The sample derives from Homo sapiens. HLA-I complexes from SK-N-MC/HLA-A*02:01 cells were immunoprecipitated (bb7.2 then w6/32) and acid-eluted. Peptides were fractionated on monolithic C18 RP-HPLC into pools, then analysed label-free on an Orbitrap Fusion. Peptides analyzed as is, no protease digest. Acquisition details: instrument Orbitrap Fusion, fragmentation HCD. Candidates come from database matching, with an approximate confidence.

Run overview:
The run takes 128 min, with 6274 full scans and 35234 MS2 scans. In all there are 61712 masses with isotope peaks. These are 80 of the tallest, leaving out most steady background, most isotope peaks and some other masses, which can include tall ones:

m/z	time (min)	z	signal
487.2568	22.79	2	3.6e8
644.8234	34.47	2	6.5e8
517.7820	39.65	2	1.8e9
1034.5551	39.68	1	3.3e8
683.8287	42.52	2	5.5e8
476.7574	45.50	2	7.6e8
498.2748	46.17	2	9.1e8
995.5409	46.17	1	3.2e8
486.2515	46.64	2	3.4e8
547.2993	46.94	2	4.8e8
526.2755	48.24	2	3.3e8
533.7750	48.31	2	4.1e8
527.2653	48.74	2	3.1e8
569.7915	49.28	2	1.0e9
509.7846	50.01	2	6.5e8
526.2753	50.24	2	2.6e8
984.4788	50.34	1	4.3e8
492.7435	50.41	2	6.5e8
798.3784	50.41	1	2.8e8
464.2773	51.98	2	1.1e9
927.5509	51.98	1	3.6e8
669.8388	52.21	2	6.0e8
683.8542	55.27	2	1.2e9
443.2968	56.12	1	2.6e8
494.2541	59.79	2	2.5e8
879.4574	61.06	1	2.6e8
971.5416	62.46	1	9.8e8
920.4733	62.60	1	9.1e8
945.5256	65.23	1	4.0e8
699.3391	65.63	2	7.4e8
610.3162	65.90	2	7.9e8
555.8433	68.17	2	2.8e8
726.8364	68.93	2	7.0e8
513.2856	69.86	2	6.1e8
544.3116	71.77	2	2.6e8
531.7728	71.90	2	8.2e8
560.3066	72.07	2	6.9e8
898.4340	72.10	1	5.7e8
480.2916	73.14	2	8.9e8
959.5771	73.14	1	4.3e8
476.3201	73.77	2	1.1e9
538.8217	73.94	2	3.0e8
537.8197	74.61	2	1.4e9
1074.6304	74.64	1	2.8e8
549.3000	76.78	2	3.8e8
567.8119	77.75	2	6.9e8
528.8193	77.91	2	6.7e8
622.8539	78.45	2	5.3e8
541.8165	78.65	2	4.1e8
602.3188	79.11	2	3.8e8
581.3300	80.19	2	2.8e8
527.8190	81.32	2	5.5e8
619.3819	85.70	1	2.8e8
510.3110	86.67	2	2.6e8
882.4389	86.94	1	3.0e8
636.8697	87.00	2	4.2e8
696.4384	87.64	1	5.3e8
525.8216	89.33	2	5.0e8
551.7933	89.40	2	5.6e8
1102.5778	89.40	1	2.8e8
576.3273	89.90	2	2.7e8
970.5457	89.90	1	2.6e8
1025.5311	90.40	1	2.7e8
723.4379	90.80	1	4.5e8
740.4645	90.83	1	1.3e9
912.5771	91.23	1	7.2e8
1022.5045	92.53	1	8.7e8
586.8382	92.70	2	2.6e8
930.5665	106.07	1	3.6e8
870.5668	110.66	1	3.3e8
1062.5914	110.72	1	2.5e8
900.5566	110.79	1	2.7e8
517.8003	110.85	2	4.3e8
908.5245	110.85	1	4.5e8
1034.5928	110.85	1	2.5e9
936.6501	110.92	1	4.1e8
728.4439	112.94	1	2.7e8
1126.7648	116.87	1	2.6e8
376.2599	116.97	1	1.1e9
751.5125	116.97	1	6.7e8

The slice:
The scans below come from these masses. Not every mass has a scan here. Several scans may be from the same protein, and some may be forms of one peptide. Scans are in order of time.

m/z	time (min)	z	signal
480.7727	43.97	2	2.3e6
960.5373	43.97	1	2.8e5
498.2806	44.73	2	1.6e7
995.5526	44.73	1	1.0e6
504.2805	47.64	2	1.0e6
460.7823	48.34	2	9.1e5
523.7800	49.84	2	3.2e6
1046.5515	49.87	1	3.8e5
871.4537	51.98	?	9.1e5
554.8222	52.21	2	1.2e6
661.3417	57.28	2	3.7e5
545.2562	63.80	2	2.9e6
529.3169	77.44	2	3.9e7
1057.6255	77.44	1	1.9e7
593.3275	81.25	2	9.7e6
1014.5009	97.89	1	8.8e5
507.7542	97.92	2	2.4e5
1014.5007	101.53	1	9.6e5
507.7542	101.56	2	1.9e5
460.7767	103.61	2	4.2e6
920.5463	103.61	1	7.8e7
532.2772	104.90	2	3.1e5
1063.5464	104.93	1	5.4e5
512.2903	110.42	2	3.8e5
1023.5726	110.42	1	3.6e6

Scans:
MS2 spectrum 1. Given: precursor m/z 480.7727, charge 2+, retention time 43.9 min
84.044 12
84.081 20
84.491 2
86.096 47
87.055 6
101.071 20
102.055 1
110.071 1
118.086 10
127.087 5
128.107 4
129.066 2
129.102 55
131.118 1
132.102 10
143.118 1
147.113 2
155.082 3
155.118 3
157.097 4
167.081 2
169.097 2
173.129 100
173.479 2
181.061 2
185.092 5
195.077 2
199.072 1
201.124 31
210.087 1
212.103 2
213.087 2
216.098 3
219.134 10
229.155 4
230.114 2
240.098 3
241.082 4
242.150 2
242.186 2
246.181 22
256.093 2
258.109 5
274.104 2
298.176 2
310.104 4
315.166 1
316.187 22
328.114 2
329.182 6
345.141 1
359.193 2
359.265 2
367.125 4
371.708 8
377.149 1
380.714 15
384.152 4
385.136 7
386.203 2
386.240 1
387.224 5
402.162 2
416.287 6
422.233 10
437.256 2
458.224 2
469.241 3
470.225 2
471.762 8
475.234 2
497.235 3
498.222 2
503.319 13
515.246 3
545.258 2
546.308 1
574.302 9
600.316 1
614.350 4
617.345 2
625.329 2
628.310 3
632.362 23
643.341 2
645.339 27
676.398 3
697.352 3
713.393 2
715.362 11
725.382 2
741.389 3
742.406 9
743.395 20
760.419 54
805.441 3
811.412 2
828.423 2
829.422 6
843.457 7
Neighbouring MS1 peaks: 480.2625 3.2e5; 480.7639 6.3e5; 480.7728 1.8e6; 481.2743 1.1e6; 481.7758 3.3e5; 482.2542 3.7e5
Best match: SLQESGLKV, probability 99%
Protein: Filamin-A (FLNA, P21333) (or a close relative)
Peak identities: 118.086 = y1; 246.181 = y2; 359.265 = y3; 416.287 = y4; 503.319 = y5; 632.362 = y6; 760.419 = y7; 380.714 = y7++; 437.256 = y8++; 201.124 = b2; 329.182 = b3; 458.224 = b4; 545.258 = b5; 715.362 = b7; 843.457 = b8; 422.233 = b8++; 229.155 = y2-NH3; 614.350 = y6-H2O; 742.406 = y7-H2O; 743.395 = y7-NH3; 371.708 = y7-H2O++; 697.352 = b7-H2O; 173.129 = a2; 471.762 = prec-H2O++; 230.114 = internal-QE-CO; 240.098 = internal-QE-H2O; 242.150 = internal-LQ; 242.186 = internal-LK; 256.093 = internal-ESG-H2O; 258.109 = internal-QE; 274.104 = internal-ESG; 345.141 = internal-QES; 386.240 = internal-SGLK; 402.162 = internal-QESG; 84.044 = imm E-H2O; 84.081 = imm K-NH3; 86.096 = imm L/I; 101.071 = imm Q; 102.055 = imm E

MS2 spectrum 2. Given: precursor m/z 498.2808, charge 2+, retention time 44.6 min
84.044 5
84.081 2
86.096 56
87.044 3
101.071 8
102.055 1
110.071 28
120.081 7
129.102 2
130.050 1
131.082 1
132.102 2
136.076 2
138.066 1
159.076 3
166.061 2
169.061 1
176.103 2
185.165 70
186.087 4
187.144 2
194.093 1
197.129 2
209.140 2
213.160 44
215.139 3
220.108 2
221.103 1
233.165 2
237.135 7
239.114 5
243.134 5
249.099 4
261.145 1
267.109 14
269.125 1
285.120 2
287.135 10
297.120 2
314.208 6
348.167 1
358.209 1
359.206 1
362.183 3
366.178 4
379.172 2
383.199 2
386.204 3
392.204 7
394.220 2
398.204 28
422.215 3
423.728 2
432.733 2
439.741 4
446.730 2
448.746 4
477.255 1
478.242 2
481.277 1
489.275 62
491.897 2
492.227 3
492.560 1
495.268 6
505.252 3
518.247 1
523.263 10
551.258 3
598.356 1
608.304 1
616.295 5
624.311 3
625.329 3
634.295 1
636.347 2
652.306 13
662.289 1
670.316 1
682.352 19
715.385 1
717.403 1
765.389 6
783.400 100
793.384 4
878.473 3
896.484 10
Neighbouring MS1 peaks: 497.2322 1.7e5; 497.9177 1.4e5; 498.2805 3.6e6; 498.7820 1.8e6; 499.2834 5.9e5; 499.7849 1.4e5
Best match: VLTGQVHEL, probability 99%
Protein: Ceramide synthase 1 (CERS1, P27544)
Peak identities: 132.102 = y1; 261.145 = y2; 398.204 = y3; 625.329 = y5; 682.352 = y6; 783.400 = y7; 392.204 = y7++; 896.484 = y8; 448.746 = y8++; 213.160 = b2; 314.208 = b3; 598.356 = b6; 432.733 = b8++; 243.134 = y2-H2O; 608.304 = y5-NH3; 765.389 = y7-H2O; 383.199 = y7-H2O++; 878.473 = y8-H2O; 439.741 = y8-H2O++; 481.277 = b5-H2O; 717.403 = b7-H2O; 359.206 = b7-H2O++; 423.728 = b8-H2O++; 185.165 = a2; 489.275 = prec-H2O++; 131.082 = internal-TG-CO; 159.076 = internal-TG; 186.087 = internal-GQ; 187.144 = internal-LT-CO; 197.129 = internal-LT-H2O; 209.140 = internal-VH-CO; 215.139 = internal-LT; 237.135 = internal-VH; 239.114 = internal-HE-CO; 249.099 = internal-HE-H2O; 267.109 = internal-HE; 269.125 = internal-TGQ-H2O; 287.135 = internal-TGQ; 348.167 = internal-VHE-H2O; 366.178 = internal-VHE; 386.204 = internal-TGQV; 422.215 = internal-GQVH; 84.044 = imm E-H2O; 86.096 = imm L/I; 101.071 = imm Q; 102.055 = imm E; 110.071 = imm H

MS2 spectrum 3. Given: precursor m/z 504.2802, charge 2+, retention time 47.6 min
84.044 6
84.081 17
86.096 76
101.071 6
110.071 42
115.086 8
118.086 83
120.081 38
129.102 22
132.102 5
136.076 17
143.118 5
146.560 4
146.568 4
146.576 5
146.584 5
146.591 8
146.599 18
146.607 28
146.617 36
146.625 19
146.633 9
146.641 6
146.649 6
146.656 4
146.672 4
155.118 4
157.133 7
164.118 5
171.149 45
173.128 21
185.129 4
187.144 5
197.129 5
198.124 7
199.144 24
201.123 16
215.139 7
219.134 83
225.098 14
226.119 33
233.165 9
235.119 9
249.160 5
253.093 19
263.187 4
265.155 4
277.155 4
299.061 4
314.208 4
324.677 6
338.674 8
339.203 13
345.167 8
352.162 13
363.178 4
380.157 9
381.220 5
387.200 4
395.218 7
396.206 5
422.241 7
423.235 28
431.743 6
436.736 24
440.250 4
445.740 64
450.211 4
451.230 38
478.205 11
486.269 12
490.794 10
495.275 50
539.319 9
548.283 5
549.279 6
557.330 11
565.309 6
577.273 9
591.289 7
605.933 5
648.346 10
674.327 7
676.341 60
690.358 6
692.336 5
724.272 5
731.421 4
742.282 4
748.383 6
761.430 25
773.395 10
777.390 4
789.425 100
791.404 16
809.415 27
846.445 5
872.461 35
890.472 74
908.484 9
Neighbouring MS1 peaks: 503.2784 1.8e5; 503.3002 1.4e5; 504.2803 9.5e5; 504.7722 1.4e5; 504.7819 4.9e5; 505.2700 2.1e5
Best match: VVDHPQLTV, probability 99%
Protein: DBF4-type zinc finger-containing protein 2 (ZDBF2, Q9HCK1)
Peak identities: 118.086 = y1; 219.134 = y2; 557.330 = y5; 809.415 = y7; 908.484 = y8; 199.144 = b2; 451.230 = b4; 226.119 = b4++; 548.283 = b5; 676.341 = b6; 338.674 = b6++; 789.425 = b7; 395.218 = b7++; 890.472 = b8; 445.740 = b8++; 201.123 = y2-H2O; 314.208 = y3-H2O; 539.319 = y5-H2O; 791.404 = y7-H2O; 396.206 = y7-H2O++; 872.461 = b8-H2O; 436.736 = b8-H2O++; 171.149 = a2; 423.235 = a4; 648.346 = a6; 761.430 = a7; 495.275 = prec-H2O++; 187.144 = internal-LT-CO; 197.129 = internal-LT-H2O; 215.139 = internal-LT; 225.098 = internal-DH-CO; 235.119 = internal-HP; 253.093 = internal-DH; 339.203 = internal-PQL; 352.162 = internal-VDH; 363.178 = internal-HPQ; 440.250 = internal-PQLT; 478.205 = internal-DHPQ; 84.044 = imm Q-NH3; 86.096 = imm L/I; 101.071 = imm Q; 110.071 = imm H

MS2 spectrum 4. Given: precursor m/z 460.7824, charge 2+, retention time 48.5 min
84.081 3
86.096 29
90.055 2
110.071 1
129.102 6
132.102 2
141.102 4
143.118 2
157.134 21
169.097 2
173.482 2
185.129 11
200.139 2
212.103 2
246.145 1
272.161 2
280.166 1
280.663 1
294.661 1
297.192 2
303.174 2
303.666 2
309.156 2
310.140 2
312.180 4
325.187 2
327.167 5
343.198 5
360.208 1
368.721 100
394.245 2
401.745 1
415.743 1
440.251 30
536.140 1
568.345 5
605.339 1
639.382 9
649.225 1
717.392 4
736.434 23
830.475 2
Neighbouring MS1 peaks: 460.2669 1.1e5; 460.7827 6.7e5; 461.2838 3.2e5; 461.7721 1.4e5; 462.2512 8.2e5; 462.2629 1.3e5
Best match: ALPAKPPNL, probability 99%
Protein: Protein FAM89A (FAM89A, Q96GI7)
Peak identities: 132.102 = y1; 246.145 = y2; 343.198 = y3; 440.251 = y4; 568.345 = y5; 639.382 = y6; 736.434 = y7; 368.721 = y7++; 185.129 = b2; 325.187 = y3-H2O; 360.208 = y7-NH3++; 157.134 = a2; 141.102 = internal-PA-CO; 169.097 = internal-PA; 200.139 = internal-AK; 212.103 = internal-PN; 297.192 = internal-PAK; 309.156 = internal-PPN; 394.245 = internal-PAKP; 605.339 = internal-PAKPPN; 84.081 = imm K-NH3; 86.096 = imm L/I

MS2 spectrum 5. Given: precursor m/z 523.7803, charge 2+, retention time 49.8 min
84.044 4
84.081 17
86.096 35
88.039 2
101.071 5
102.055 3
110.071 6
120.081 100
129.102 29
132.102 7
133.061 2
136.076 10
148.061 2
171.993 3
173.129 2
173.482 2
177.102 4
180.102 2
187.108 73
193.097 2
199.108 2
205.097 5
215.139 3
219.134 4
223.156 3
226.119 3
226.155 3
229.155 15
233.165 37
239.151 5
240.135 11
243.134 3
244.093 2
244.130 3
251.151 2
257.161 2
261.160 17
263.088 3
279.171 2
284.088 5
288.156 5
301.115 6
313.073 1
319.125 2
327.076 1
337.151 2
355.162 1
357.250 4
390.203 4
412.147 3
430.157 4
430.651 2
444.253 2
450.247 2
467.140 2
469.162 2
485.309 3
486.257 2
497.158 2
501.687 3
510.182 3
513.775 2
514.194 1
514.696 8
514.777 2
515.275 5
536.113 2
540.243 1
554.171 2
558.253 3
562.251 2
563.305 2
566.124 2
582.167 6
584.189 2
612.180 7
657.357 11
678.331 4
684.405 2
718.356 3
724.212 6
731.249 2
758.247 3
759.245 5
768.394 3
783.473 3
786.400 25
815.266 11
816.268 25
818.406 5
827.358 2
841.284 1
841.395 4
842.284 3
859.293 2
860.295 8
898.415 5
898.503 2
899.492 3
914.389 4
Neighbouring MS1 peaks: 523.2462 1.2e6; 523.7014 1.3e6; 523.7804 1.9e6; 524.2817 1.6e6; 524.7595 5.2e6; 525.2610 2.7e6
Best match: FLEGDQKPL, probability 99%
Protein: Probable rRNA-processing protein EBP2 (EBNA1BP2, Q99848)
Peak identities: 132.102 = y1; 229.155 = y2; 357.250 = y3; 485.309 = y4; 657.357 = y6; 786.400 = y7; 899.492 = y8; 450.247 = y8++; 261.160 = b2; 390.203 = b3; 562.251 = b5; 818.406 = b7; 768.394 = y7-H2O; 233.165 = a2; 514.777 = prec-H2O++; 215.139 = internal-LE-CO; 226.155 = internal-KP; 243.134 = internal-LE; 244.093 = internal-DQ; 257.161 = internal-QK; 301.115 = internal-GDQ; 430.157 = internal-EGDQ; 84.044 = imm E-H2O; 84.081 = imm K-NH3; 86.096 = imm L/I; 88.039 = imm D; 101.071 = imm Q; 102.055 = imm E; 120.081 = imm F

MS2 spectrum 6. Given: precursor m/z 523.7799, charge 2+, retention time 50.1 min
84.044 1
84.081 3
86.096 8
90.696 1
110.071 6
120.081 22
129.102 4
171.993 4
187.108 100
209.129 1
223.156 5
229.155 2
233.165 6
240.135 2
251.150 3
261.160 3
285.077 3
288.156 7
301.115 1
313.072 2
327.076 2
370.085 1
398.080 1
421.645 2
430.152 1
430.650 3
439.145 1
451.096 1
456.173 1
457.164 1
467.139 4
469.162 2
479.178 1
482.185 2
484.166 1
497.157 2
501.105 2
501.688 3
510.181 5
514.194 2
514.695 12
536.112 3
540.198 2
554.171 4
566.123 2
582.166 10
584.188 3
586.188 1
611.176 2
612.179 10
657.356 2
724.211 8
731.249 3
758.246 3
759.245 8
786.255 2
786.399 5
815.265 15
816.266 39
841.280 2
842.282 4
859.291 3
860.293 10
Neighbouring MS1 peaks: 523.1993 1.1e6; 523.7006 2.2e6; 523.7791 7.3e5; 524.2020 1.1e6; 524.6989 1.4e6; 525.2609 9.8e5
The same precursor as scan 5 and at about the same time. Shared peaks include that scan's b2, y2, y6 and y7.
Best match: FLEGDQKPL, probability 90%
Protein: Probable rRNA-processing protein EBP2 (EBNA1BP2, Q99848)
Peak identities: 229.155 = y2; 657.356 = y6; 786.399 = y7; 261.160 = b2; 233.165 = a2; 84.044 = imm E-H2O; 84.081 = imm K-NH3; 86.096 = imm L/I; 120.081 = imm F

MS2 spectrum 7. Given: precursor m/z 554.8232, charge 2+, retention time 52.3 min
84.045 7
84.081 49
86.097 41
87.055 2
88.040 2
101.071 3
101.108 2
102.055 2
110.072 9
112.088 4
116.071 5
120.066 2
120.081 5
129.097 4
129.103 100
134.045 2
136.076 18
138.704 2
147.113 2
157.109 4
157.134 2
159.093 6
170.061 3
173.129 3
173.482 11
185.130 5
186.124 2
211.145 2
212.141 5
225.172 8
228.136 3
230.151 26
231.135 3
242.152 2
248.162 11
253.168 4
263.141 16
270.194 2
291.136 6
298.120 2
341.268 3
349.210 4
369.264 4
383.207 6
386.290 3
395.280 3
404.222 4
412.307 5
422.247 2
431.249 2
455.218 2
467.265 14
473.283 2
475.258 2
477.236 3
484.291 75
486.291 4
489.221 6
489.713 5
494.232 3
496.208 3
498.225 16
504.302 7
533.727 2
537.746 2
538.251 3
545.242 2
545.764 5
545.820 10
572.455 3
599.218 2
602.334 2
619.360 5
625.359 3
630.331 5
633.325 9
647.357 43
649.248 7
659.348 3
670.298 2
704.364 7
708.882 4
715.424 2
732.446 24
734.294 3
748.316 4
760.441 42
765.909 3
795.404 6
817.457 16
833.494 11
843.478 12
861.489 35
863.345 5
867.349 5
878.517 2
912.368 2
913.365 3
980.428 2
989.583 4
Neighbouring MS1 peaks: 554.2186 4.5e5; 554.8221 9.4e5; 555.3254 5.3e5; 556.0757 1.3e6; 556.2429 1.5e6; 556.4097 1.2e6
Best match: RLVDYITKT, probability 99%
Protein: Intermembrane lipid transfer protein VPS13B (VPS13B, Q7Z7G8)
Peak identities: 120.066 = y1; 248.162 = y2; 349.210 = y3; 625.359 = y5; 270.194 = b2; 369.264 = b3; 484.291 = b4; 647.357 = b5; 760.441 = b6; 861.489 = b7; 431.249 = b7++; 989.583 = b8; 102.055 = y1-H2O; 230.151 = y2-H2O; 231.135 = y2-NH3; 253.168 = b2-NH3; 467.265 = b4-NH3; 630.331 = b5-NH3; 843.478 = b7-H2O; 422.247 = b7-H2O++; 486.291 = b8-H2O++; 341.268 = a3; 619.360 = a5; 732.446 = a6; 833.494 = a7; 545.820 = prec-H2O++; 84.081 = imm K-NH3; 86.097 = imm L/I; 88.040 = imm D; 101.108 = imm K; 112.088 = imm R-NH3; 136.076 = imm Y

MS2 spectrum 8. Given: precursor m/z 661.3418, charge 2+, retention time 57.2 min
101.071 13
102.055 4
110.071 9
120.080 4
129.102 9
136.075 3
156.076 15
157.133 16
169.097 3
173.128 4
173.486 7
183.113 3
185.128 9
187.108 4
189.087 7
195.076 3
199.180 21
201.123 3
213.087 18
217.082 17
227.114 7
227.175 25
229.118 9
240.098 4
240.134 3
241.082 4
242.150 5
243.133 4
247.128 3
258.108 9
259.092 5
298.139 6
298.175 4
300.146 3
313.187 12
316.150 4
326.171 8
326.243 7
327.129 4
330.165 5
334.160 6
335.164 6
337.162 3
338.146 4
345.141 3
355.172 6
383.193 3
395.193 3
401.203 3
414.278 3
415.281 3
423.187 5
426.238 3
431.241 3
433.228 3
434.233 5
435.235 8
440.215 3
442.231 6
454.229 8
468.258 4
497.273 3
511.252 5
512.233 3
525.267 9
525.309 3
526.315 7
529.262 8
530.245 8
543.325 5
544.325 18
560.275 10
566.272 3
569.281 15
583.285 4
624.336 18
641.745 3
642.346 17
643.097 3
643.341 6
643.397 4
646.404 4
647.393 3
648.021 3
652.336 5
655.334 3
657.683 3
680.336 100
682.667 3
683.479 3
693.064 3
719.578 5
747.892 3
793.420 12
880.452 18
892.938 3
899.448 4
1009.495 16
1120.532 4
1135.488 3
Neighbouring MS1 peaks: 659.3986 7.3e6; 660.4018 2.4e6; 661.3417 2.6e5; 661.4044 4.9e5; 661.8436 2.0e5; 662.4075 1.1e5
Best match: ALQESIPDIQAH, probability 99%
Protein: Glutamate--cysteine ligase regulatory subunit (GCLM, P48507)
Peak identities: 156.076 = y1; 227.114 = y2; 355.172 = y3; 468.258 = y4; 583.285 = y5; 680.336 = y6; 793.420 = y7; 880.452 = y8; 1009.495 = y9; 569.281 = y10++; 185.128 = b2; 313.187 = b3; 442.231 = b4; 529.262 = b5; 642.346 = b6; 337.162 = y3-H2O; 338.146 = y3-NH3; 1120.532 = y10-NH3; 560.275 = y10-H2O++; 511.252 = b5-H2O; 512.233 = b5-NH3; 624.336 = b6-H2O; 157.133 = a2; 652.336 = prec-H2O++; 173.128 = internal-SI-CO; 183.113 = internal-SI-H2O; 189.087 = internal-ES-CO; 201.123 = internal-SI; 213.087 = internal-PD; 217.082 = internal-ES; 229.118 = internal-DI; 240.098 = internal-QE-H2O; 242.150 = internal-LQ; 258.108 = internal-QE; 298.175 = internal-SIP; 326.171 = internal-IPD; 327.129 = internal-QES-H2O; 330.165 = internal-ESI; 345.141 = internal-QES; 454.229 = internal-PDIQ; 525.267 = internal-PDIQA; 101.071 = imm Q; 102.055 = imm E; 110.071 = imm H

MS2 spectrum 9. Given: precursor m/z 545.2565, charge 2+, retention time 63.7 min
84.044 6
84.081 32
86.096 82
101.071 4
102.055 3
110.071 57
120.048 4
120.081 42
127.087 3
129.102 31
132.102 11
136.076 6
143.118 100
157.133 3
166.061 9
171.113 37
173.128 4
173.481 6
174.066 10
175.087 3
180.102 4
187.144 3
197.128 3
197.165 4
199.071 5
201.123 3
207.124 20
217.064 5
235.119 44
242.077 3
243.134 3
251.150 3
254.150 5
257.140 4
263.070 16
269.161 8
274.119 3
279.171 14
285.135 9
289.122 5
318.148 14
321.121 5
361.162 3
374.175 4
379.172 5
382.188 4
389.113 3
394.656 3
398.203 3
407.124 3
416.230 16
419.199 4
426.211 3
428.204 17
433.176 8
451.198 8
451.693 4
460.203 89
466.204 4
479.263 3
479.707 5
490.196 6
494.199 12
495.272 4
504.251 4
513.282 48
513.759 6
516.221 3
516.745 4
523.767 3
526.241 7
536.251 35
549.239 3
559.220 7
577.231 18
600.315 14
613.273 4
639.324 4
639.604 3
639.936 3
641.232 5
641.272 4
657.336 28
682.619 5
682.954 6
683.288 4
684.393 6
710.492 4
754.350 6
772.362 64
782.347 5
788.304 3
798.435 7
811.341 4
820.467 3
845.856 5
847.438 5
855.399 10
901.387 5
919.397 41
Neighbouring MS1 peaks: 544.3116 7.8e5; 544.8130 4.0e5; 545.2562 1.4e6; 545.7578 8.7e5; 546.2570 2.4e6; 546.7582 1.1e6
Best match: GLM[Oxidation]DGSPHFL, probability 99%
Protein: Intermembrane lipid transfer protein VPS13B (VPS13B, Q7Z7G8)
Peak identities: 132.102 = y1; 279.171 = y2; 416.230 = y3; 513.282 = y4; 600.315 = y5; 657.336 = y6; 772.362 = y7; 919.397 = y8; 460.203 = y8++; 516.745 = y9++; 171.113 = b2; 318.148 = b3; 433.176 = b4; 490.196 = b5; 577.231 = b6; 811.341 = b8; 479.707 = b9++; 495.272 = y4-H2O; 639.324 = y6-H2O; 754.350 = y7-H2O; 855.399 = y8-CH4SO; 901.387 = y8-H2O; 428.204 = y8-CH4SO++; 451.198 = y8-H2O++; 254.150 = b3-CH4SO; 559.220 = b6-H2O; 143.118 = a2; 536.251 = prec-H2O++; 207.124 = internal-PH-CO; 235.119 = internal-PH; 257.140 = internal-HF-CO; 263.070 = internal-M[Oxidation]D; 285.135 = internal-HF; 379.172 = internal-GSPH; 382.188 = internal-PHF; 407.124 = internal-M[Oxidation]DGS; 86.096 = imm L/I; 110.071 = imm H; 120.081 = imm F

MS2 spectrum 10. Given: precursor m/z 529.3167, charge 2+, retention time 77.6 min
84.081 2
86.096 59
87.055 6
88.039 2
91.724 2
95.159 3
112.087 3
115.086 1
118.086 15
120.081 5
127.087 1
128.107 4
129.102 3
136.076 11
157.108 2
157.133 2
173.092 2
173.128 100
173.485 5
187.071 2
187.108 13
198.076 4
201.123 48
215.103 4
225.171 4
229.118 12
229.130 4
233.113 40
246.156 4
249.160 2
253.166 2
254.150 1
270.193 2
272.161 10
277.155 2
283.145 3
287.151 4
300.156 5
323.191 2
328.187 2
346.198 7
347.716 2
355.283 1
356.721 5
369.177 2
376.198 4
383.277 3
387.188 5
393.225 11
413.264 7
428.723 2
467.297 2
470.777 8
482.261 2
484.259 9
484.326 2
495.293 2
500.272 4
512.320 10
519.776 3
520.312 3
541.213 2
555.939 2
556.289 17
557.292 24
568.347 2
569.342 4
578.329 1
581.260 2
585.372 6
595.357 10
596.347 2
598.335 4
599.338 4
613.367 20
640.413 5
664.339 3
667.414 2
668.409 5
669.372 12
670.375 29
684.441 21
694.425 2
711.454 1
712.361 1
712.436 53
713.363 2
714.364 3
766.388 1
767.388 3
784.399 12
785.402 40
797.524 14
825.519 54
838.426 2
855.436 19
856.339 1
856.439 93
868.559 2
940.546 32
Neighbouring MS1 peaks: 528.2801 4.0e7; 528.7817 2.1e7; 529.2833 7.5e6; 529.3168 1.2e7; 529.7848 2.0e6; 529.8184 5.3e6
Best match: RLLETVIDV, probability 99%
Protein: Gem-associated protein 4 (GEMIN4, P57678)
Peak identities: 118.086 = y1; 233.113 = y2; 346.198 = y3; 270.193 = b2; 383.277 = b3; 512.320 = b4; 613.367 = b5; 712.436 = b6; 356.721 = b6++; 825.519 = b7; 413.264 = b7++; 940.546 = b8; 470.777 = b8++; 215.103 = y2-H2O; 328.187 = y3-H2O; 253.166 = b2-NH3; 495.293 = b4-NH3; 595.357 = b5-H2O; 596.347 = b5-NH3; 694.425 = b6-H2O; 347.716 = b6-H2O++; 355.283 = a3; 484.326 = a4; 585.372 = a5; 684.441 = a6; 797.524 = a7; 520.312 = prec-H2O++; 86.096 = imm L/I; 88.039 = imm D; 112.087 = imm R-NH3
Likely also present: SLADLYFRA [z=2] - 201.123 = b2; 246.156 = y2; 272.161 = b3; 387.188 = b4; 393.225 = y3; 500.272 = b5; 556.289 = y4; 669.372 = y5; 784.399 = y6; 855.436 = y7

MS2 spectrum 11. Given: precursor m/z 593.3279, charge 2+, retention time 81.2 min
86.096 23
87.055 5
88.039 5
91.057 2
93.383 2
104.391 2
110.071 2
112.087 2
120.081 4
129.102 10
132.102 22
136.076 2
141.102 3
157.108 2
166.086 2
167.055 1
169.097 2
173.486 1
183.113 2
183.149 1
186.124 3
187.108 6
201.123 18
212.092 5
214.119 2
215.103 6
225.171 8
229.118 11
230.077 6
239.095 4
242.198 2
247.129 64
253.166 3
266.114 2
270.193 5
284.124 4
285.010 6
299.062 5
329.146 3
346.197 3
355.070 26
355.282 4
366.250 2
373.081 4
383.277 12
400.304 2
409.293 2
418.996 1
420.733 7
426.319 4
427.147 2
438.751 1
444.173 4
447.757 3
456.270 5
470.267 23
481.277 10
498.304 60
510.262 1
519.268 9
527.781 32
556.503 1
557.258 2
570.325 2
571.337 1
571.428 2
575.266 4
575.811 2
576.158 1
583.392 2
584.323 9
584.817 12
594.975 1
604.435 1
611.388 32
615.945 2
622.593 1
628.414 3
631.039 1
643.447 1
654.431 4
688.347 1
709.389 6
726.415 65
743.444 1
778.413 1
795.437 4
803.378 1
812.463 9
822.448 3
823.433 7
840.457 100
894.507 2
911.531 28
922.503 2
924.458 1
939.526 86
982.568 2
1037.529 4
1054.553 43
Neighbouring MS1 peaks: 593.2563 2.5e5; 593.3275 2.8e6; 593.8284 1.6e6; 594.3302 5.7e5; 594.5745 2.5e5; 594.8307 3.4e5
Best match: RILDIDNVDL, probability 99%
Protein: Mitochondrial import inner membrane translocase subunit TIM44 (TIMM44, O43615)
Peak identities: 132.102 = y1; 247.129 = y2; 346.197 = y3; 575.266 = y5; 688.347 = y6; 803.378 = y7; 270.193 = b2; 383.277 = b3; 498.304 = b4; 611.388 = b5; 726.415 = b6; 840.457 = b7; 420.733 = b7++; 939.526 = b8; 470.267 = b8++; 1054.553 = b9; 527.781 = b9++; 229.118 = y2-H2O; 557.258 = y5-H2O; 253.166 = b2-NH3; 366.250 = b3-NH3; 481.277 = b4-NH3; 709.389 = b6-NH3; 822.448 = b7-H2O; 823.433 = b7-NH3; 922.503 = b8-NH3; 1037.529 = b9-NH3; 519.268 = b9-NH3++; 242.198 = a2; 355.282 = a3; 583.392 = a5; 812.463 = a7; 911.531 = a8; 584.323 = prec-H2O++; 584.817 = prec-NH3++; 186.124 = internal-NV-CO; 187.108 = internal-VD-CO; 214.119 = internal-NV; 215.103 = internal-VD; 230.077 = internal-DN; 329.146 = internal-DNV; 444.173 = internal-DNVD; 86.096 = imm L/I; 87.055 = imm N; 88.039 = imm D; 112.087 = imm R-NH3

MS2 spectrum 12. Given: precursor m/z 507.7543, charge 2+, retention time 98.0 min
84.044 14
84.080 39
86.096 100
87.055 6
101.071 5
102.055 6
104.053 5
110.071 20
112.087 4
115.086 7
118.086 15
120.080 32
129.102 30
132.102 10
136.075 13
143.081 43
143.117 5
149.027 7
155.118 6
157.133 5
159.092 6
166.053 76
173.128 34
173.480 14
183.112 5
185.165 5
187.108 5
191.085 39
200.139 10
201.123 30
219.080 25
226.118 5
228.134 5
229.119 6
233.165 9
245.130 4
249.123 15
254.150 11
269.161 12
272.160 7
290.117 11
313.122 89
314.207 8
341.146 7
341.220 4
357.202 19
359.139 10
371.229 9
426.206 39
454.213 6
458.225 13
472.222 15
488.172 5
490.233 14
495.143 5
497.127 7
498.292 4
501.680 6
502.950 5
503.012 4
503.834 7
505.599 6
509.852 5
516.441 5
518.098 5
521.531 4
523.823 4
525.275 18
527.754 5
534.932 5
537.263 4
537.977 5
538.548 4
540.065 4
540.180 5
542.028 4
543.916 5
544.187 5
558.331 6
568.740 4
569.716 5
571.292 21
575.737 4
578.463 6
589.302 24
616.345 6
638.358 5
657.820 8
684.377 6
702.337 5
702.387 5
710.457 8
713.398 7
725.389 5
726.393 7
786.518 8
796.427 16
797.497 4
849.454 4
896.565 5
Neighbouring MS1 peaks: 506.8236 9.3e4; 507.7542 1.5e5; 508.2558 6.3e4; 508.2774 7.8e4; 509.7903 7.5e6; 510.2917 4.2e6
Best match: SMASLVIFM[Oxidation], probability 99%
Protein: E3 ubiquitin-protein ligase AMFR (AMFR, Q9UKV5)
Peak identities: 166.053 = y1; 313.122 = y2; 426.206 = y3; 525.275 = y4; 638.358 = y5; 725.389 = y6; 796.427 = y7; 219.080 = b2; 290.117 = b3; 490.233 = b5; 589.302 = b6; 702.387 = b7; 849.454 = b8; 102.055 = y1-CH4SO; 249.123 = y2-CH4SO; 359.139 = b4-H2O; 472.222 = b5-H2O; 571.292 = b6-H2O; 684.377 = b7-H2O; 191.085 = a2; 173.128 = internal-SL-CO; 183.112 = internal-SL-H2O; 201.123 = internal-SL; 254.150 = internal-ASL-H2O; 272.160 = internal-ASL; 371.229 = internal-ASLV; 86.096 = imm L/I; 104.053 = imm M; 120.080 = imm F

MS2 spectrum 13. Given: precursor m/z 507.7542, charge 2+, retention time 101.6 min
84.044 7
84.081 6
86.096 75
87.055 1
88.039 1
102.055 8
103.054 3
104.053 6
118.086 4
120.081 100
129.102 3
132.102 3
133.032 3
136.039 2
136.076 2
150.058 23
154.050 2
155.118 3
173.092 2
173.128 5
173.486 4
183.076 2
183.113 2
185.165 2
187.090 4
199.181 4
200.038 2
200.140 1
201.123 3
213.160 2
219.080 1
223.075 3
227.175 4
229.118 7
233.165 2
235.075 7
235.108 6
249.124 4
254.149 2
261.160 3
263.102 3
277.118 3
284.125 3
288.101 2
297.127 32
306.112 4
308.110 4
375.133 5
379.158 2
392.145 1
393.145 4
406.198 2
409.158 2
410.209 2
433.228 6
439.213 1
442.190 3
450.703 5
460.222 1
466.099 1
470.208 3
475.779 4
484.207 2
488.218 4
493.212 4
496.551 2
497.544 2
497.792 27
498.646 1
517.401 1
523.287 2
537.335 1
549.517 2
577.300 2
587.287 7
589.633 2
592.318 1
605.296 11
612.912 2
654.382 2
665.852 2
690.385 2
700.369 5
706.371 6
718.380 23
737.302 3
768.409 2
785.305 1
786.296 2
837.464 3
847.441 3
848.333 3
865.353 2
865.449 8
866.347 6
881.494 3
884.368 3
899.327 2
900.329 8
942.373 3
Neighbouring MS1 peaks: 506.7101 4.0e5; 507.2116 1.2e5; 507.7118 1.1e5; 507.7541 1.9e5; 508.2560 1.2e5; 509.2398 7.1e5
Best match: SM[Oxidation]ASLVIFM, probability 99%
Protein: E3 ubiquitin-protein ligase AMFR (AMFR, Q9UKV5)
Peak identities: 150.058 = y1; 297.127 = y2; 410.209 = y3; 235.075 = b2; 306.112 = b3; 393.145 = b4; 605.296 = b6; 718.380 = b7; 865.449 = b8; 288.101 = b3-H2O; 375.133 = b4-H2O; 488.218 = b5-H2O; 587.287 = b6-H2O; 654.382 = b7-CH4SO; 700.369 = b7-H2O; 847.441 = b8-H2O; 577.300 = a6; 690.385 = a7; 173.128 = internal-SL-CO; 183.113 = internal-SL-H2O; 185.165 = internal-LV-CO; 201.123 = internal-SL; 213.160 = internal-LV; 219.080 = internal-M[Oxidation]A; 233.165 = internal-IF-CO; 261.160 = internal-IF; 86.096 = imm L/I; 104.053 = imm M; 120.081 = imm F

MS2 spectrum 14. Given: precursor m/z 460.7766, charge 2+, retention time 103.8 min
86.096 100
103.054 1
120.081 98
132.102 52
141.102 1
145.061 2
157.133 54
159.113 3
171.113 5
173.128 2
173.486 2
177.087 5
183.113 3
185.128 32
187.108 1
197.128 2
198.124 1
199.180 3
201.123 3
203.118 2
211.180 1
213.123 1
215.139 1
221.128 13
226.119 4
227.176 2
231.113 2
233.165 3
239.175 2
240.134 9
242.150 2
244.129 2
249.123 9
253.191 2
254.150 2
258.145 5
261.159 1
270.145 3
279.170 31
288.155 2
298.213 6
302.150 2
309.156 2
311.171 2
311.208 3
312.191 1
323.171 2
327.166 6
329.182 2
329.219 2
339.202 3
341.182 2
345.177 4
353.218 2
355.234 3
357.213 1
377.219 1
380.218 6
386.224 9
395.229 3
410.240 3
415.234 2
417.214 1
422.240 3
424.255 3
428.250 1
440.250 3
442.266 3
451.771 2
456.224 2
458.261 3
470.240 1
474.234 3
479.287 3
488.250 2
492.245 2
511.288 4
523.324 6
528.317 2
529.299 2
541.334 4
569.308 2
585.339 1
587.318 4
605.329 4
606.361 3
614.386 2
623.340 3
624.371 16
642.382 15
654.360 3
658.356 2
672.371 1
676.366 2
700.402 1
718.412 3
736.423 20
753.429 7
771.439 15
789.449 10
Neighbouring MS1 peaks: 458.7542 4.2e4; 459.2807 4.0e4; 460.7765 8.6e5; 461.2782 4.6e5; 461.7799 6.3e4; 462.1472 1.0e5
Best match: AILGSVTFL, probability 99%
Protein: Dolichyl-diphosphooligosaccharide--protein glycosyltransferase subunit 2 (RPN2, P04844)
Peak identities: 132.102 = y1; 279.170 = y2; 380.218 = y3; 479.287 = y4; 623.340 = y6; 736.423 = y7; 185.128 = b2; 298.213 = b3; 355.234 = b4; 442.266 = b5; 541.334 = b6; 642.382 = b7; 789.449 = b8; 261.159 = y2-H2O; 605.329 = y6-H2O; 718.412 = y7-H2O; 424.255 = b5-H2O; 523.324 = b6-H2O; 624.371 = b7-H2O; 771.439 = b8-H2O; 157.133 = a2; 614.386 = a7; 451.771 = prec-H2O++; 145.061 = internal-GS; 159.113 = internal-SV-CO; 171.113 = internal-LG; 173.128 = internal-VT-CO; 183.113 = internal-VT-H2O; 187.108 = internal-SV; 199.180 = internal-IL-CO; 201.123 = internal-VT; 221.128 = internal-TF-CO; 226.119 = internal-GSV-H2O; 227.176 = internal-IL; 231.113 = internal-TF-H2O; 240.134 = internal-LGS-H2O; 244.129 = internal-GSV; 249.123 = internal-TF; 258.145 = internal-LGS; 270.145 = internal-SVT-H2O; 288.155 = internal-SVT; 345.177 = internal-GSVT; 357.213 = internal-LGSV; 86.096 = imm L/I; 120.081 = imm F

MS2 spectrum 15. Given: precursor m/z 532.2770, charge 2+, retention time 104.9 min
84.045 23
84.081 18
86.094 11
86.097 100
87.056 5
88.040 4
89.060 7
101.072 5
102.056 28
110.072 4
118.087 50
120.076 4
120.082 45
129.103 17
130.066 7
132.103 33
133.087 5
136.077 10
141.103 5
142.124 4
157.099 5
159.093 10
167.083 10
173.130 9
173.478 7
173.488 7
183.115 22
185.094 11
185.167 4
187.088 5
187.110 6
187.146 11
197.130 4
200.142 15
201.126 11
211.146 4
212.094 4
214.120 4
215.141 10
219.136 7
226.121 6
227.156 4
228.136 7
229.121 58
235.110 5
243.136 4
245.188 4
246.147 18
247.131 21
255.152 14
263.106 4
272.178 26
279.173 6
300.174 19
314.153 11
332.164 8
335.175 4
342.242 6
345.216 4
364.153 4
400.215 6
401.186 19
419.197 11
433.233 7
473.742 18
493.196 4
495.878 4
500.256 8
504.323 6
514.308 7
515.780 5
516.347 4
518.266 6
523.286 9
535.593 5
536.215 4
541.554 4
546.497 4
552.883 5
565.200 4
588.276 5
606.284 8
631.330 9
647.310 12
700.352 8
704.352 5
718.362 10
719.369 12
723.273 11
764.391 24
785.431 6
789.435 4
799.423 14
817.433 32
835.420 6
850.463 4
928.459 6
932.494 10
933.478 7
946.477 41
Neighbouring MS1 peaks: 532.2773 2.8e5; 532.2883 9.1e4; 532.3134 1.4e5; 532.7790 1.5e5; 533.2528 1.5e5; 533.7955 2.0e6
Best match: WLPSFSVEV, probability 99%
Protein: E3 ubiquitin-protein ligase AMFR (AMFR, Q9UKV5)
Peak identities: 118.087 = y1; 247.131 = y2; 433.233 = y4; 764.391 = y7; 300.174 = b2; 631.330 = b5; 718.362 = b6; 817.433 = b7; 946.477 = b8; 229.121 = y2-H2O; 700.352 = b6-H2O; 799.423 = b7-H2O; 928.459 = b8-H2O; 272.178 = a2; 789.435 = a7; 157.099 = internal-PS-CO; 167.083 = internal-PS-H2O; 185.094 = internal-PS; 187.110 = internal-SV; 211.146 = internal-LP; 235.110 = internal-SF; 314.153 = internal-PSF-H2O; 332.164 = internal-PSF; 419.197 = internal-PSFS; 518.266 = internal-PSFSV; 647.310 = internal-PSFSVE; 84.045 = imm E-H2O; 86.097 = imm L/I; 102.056 = imm E; 120.082 = imm F; 159.093 = imm W

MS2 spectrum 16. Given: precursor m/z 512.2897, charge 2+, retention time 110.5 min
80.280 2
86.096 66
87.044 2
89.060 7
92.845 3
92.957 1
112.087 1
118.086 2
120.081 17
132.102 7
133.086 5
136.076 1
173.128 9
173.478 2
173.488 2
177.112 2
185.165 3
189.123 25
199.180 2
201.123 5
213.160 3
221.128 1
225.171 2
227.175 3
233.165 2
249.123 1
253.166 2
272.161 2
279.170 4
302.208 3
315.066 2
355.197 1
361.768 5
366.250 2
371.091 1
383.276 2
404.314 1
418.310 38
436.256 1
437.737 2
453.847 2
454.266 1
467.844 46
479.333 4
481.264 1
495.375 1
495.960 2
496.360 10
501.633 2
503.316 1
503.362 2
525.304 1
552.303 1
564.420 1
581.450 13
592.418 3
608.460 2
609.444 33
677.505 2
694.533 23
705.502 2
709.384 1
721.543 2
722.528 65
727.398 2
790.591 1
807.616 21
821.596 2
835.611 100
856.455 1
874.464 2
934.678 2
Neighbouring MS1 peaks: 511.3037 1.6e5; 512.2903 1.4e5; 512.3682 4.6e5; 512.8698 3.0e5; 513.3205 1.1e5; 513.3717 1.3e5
Best match: SLASLATTFL, probability 99%
Protein: Mitochondrial nucleoid-associated protein 1 (MTNAP1, Q9BSJ5)
Peak identities: 132.102 = y1; 279.170 = y2; 481.264 = y4; 552.303 = y5; 201.123 = b2; 272.161 = b3; 454.266 = b5-H2O; 525.304 = b6-H2O; 727.398 = b8-H2O; 874.464 = b9-H2O; 173.128 = a2; 86.096 = imm L/I; 120.081 = imm F

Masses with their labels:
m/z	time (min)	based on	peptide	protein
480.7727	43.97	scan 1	SLQESGLKV	FLNA (or a close relative)
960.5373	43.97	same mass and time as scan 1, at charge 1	SLQESGLKV	FLNA (or a close relative)
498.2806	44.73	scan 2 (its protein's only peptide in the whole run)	VLTGQVHEL	CERS1 (rests on one peptide)
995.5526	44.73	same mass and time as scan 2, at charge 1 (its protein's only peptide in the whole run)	VLTGQVHEL	CERS1 (rests on one peptide)
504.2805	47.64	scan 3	VVDHPQLTV	ZDBF2
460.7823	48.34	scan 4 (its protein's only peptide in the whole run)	ALPAKPPNL	FAM89A (rests on one peptide)
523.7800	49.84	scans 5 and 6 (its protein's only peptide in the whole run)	FLEGDQKPL	EBNA1BP2 (rests on one peptide)
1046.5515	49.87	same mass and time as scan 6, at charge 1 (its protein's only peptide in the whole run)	FLEGDQKPL	EBNA1BP2 (rests on one peptide)
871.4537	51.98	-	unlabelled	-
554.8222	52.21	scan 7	RLVDYITKT	VPS13B
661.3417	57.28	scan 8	ALQESIPDIQAH	GCLM
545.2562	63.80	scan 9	GLM[Oxidation]DGSPHFL	VPS13B
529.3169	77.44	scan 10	RLLETVIDV	GEMIN4
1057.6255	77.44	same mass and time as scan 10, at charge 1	RLLETVIDV	GEMIN4
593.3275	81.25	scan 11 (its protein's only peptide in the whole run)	RILDIDNVDL	TIMM44 (rests on one peptide)
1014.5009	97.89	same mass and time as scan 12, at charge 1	SMASLVIFM[Oxidation]	AMFR
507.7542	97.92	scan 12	SMASLVIFM[Oxidation]	AMFR
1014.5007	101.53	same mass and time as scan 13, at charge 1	SM[Oxidation]ASLVIFM	AMFR
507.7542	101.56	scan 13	SM[Oxidation]ASLVIFM	AMFR
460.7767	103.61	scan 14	AILGSVTFL	RPN2
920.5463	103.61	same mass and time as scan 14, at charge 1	AILGSVTFL	RPN2
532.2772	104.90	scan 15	WLPSFSVEV	AMFR
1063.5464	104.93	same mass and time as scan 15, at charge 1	WLPSFSVEV	AMFR
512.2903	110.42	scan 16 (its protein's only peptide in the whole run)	SLASLATTFL	MTNAP1 (rests on one peptide)
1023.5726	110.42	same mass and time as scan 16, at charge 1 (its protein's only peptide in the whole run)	SLASLATTFL	MTNAP1 (rests on one peptide)

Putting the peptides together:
- Scans 7 and 9: 2 peptides of Intermembrane lipid transfer protein VPS13B (VPS13B, Q7Z7G8). These scans cover residues 1480-1489 and 3955-3963 of its 4022 residues.
- Scans 12, 13 and 15: 2 peptides of E3 ubiquitin-protein ligase AMFR (AMFR, Q9UKV5). These scans cover residues 288-296 and 432-440 of its 643 residues.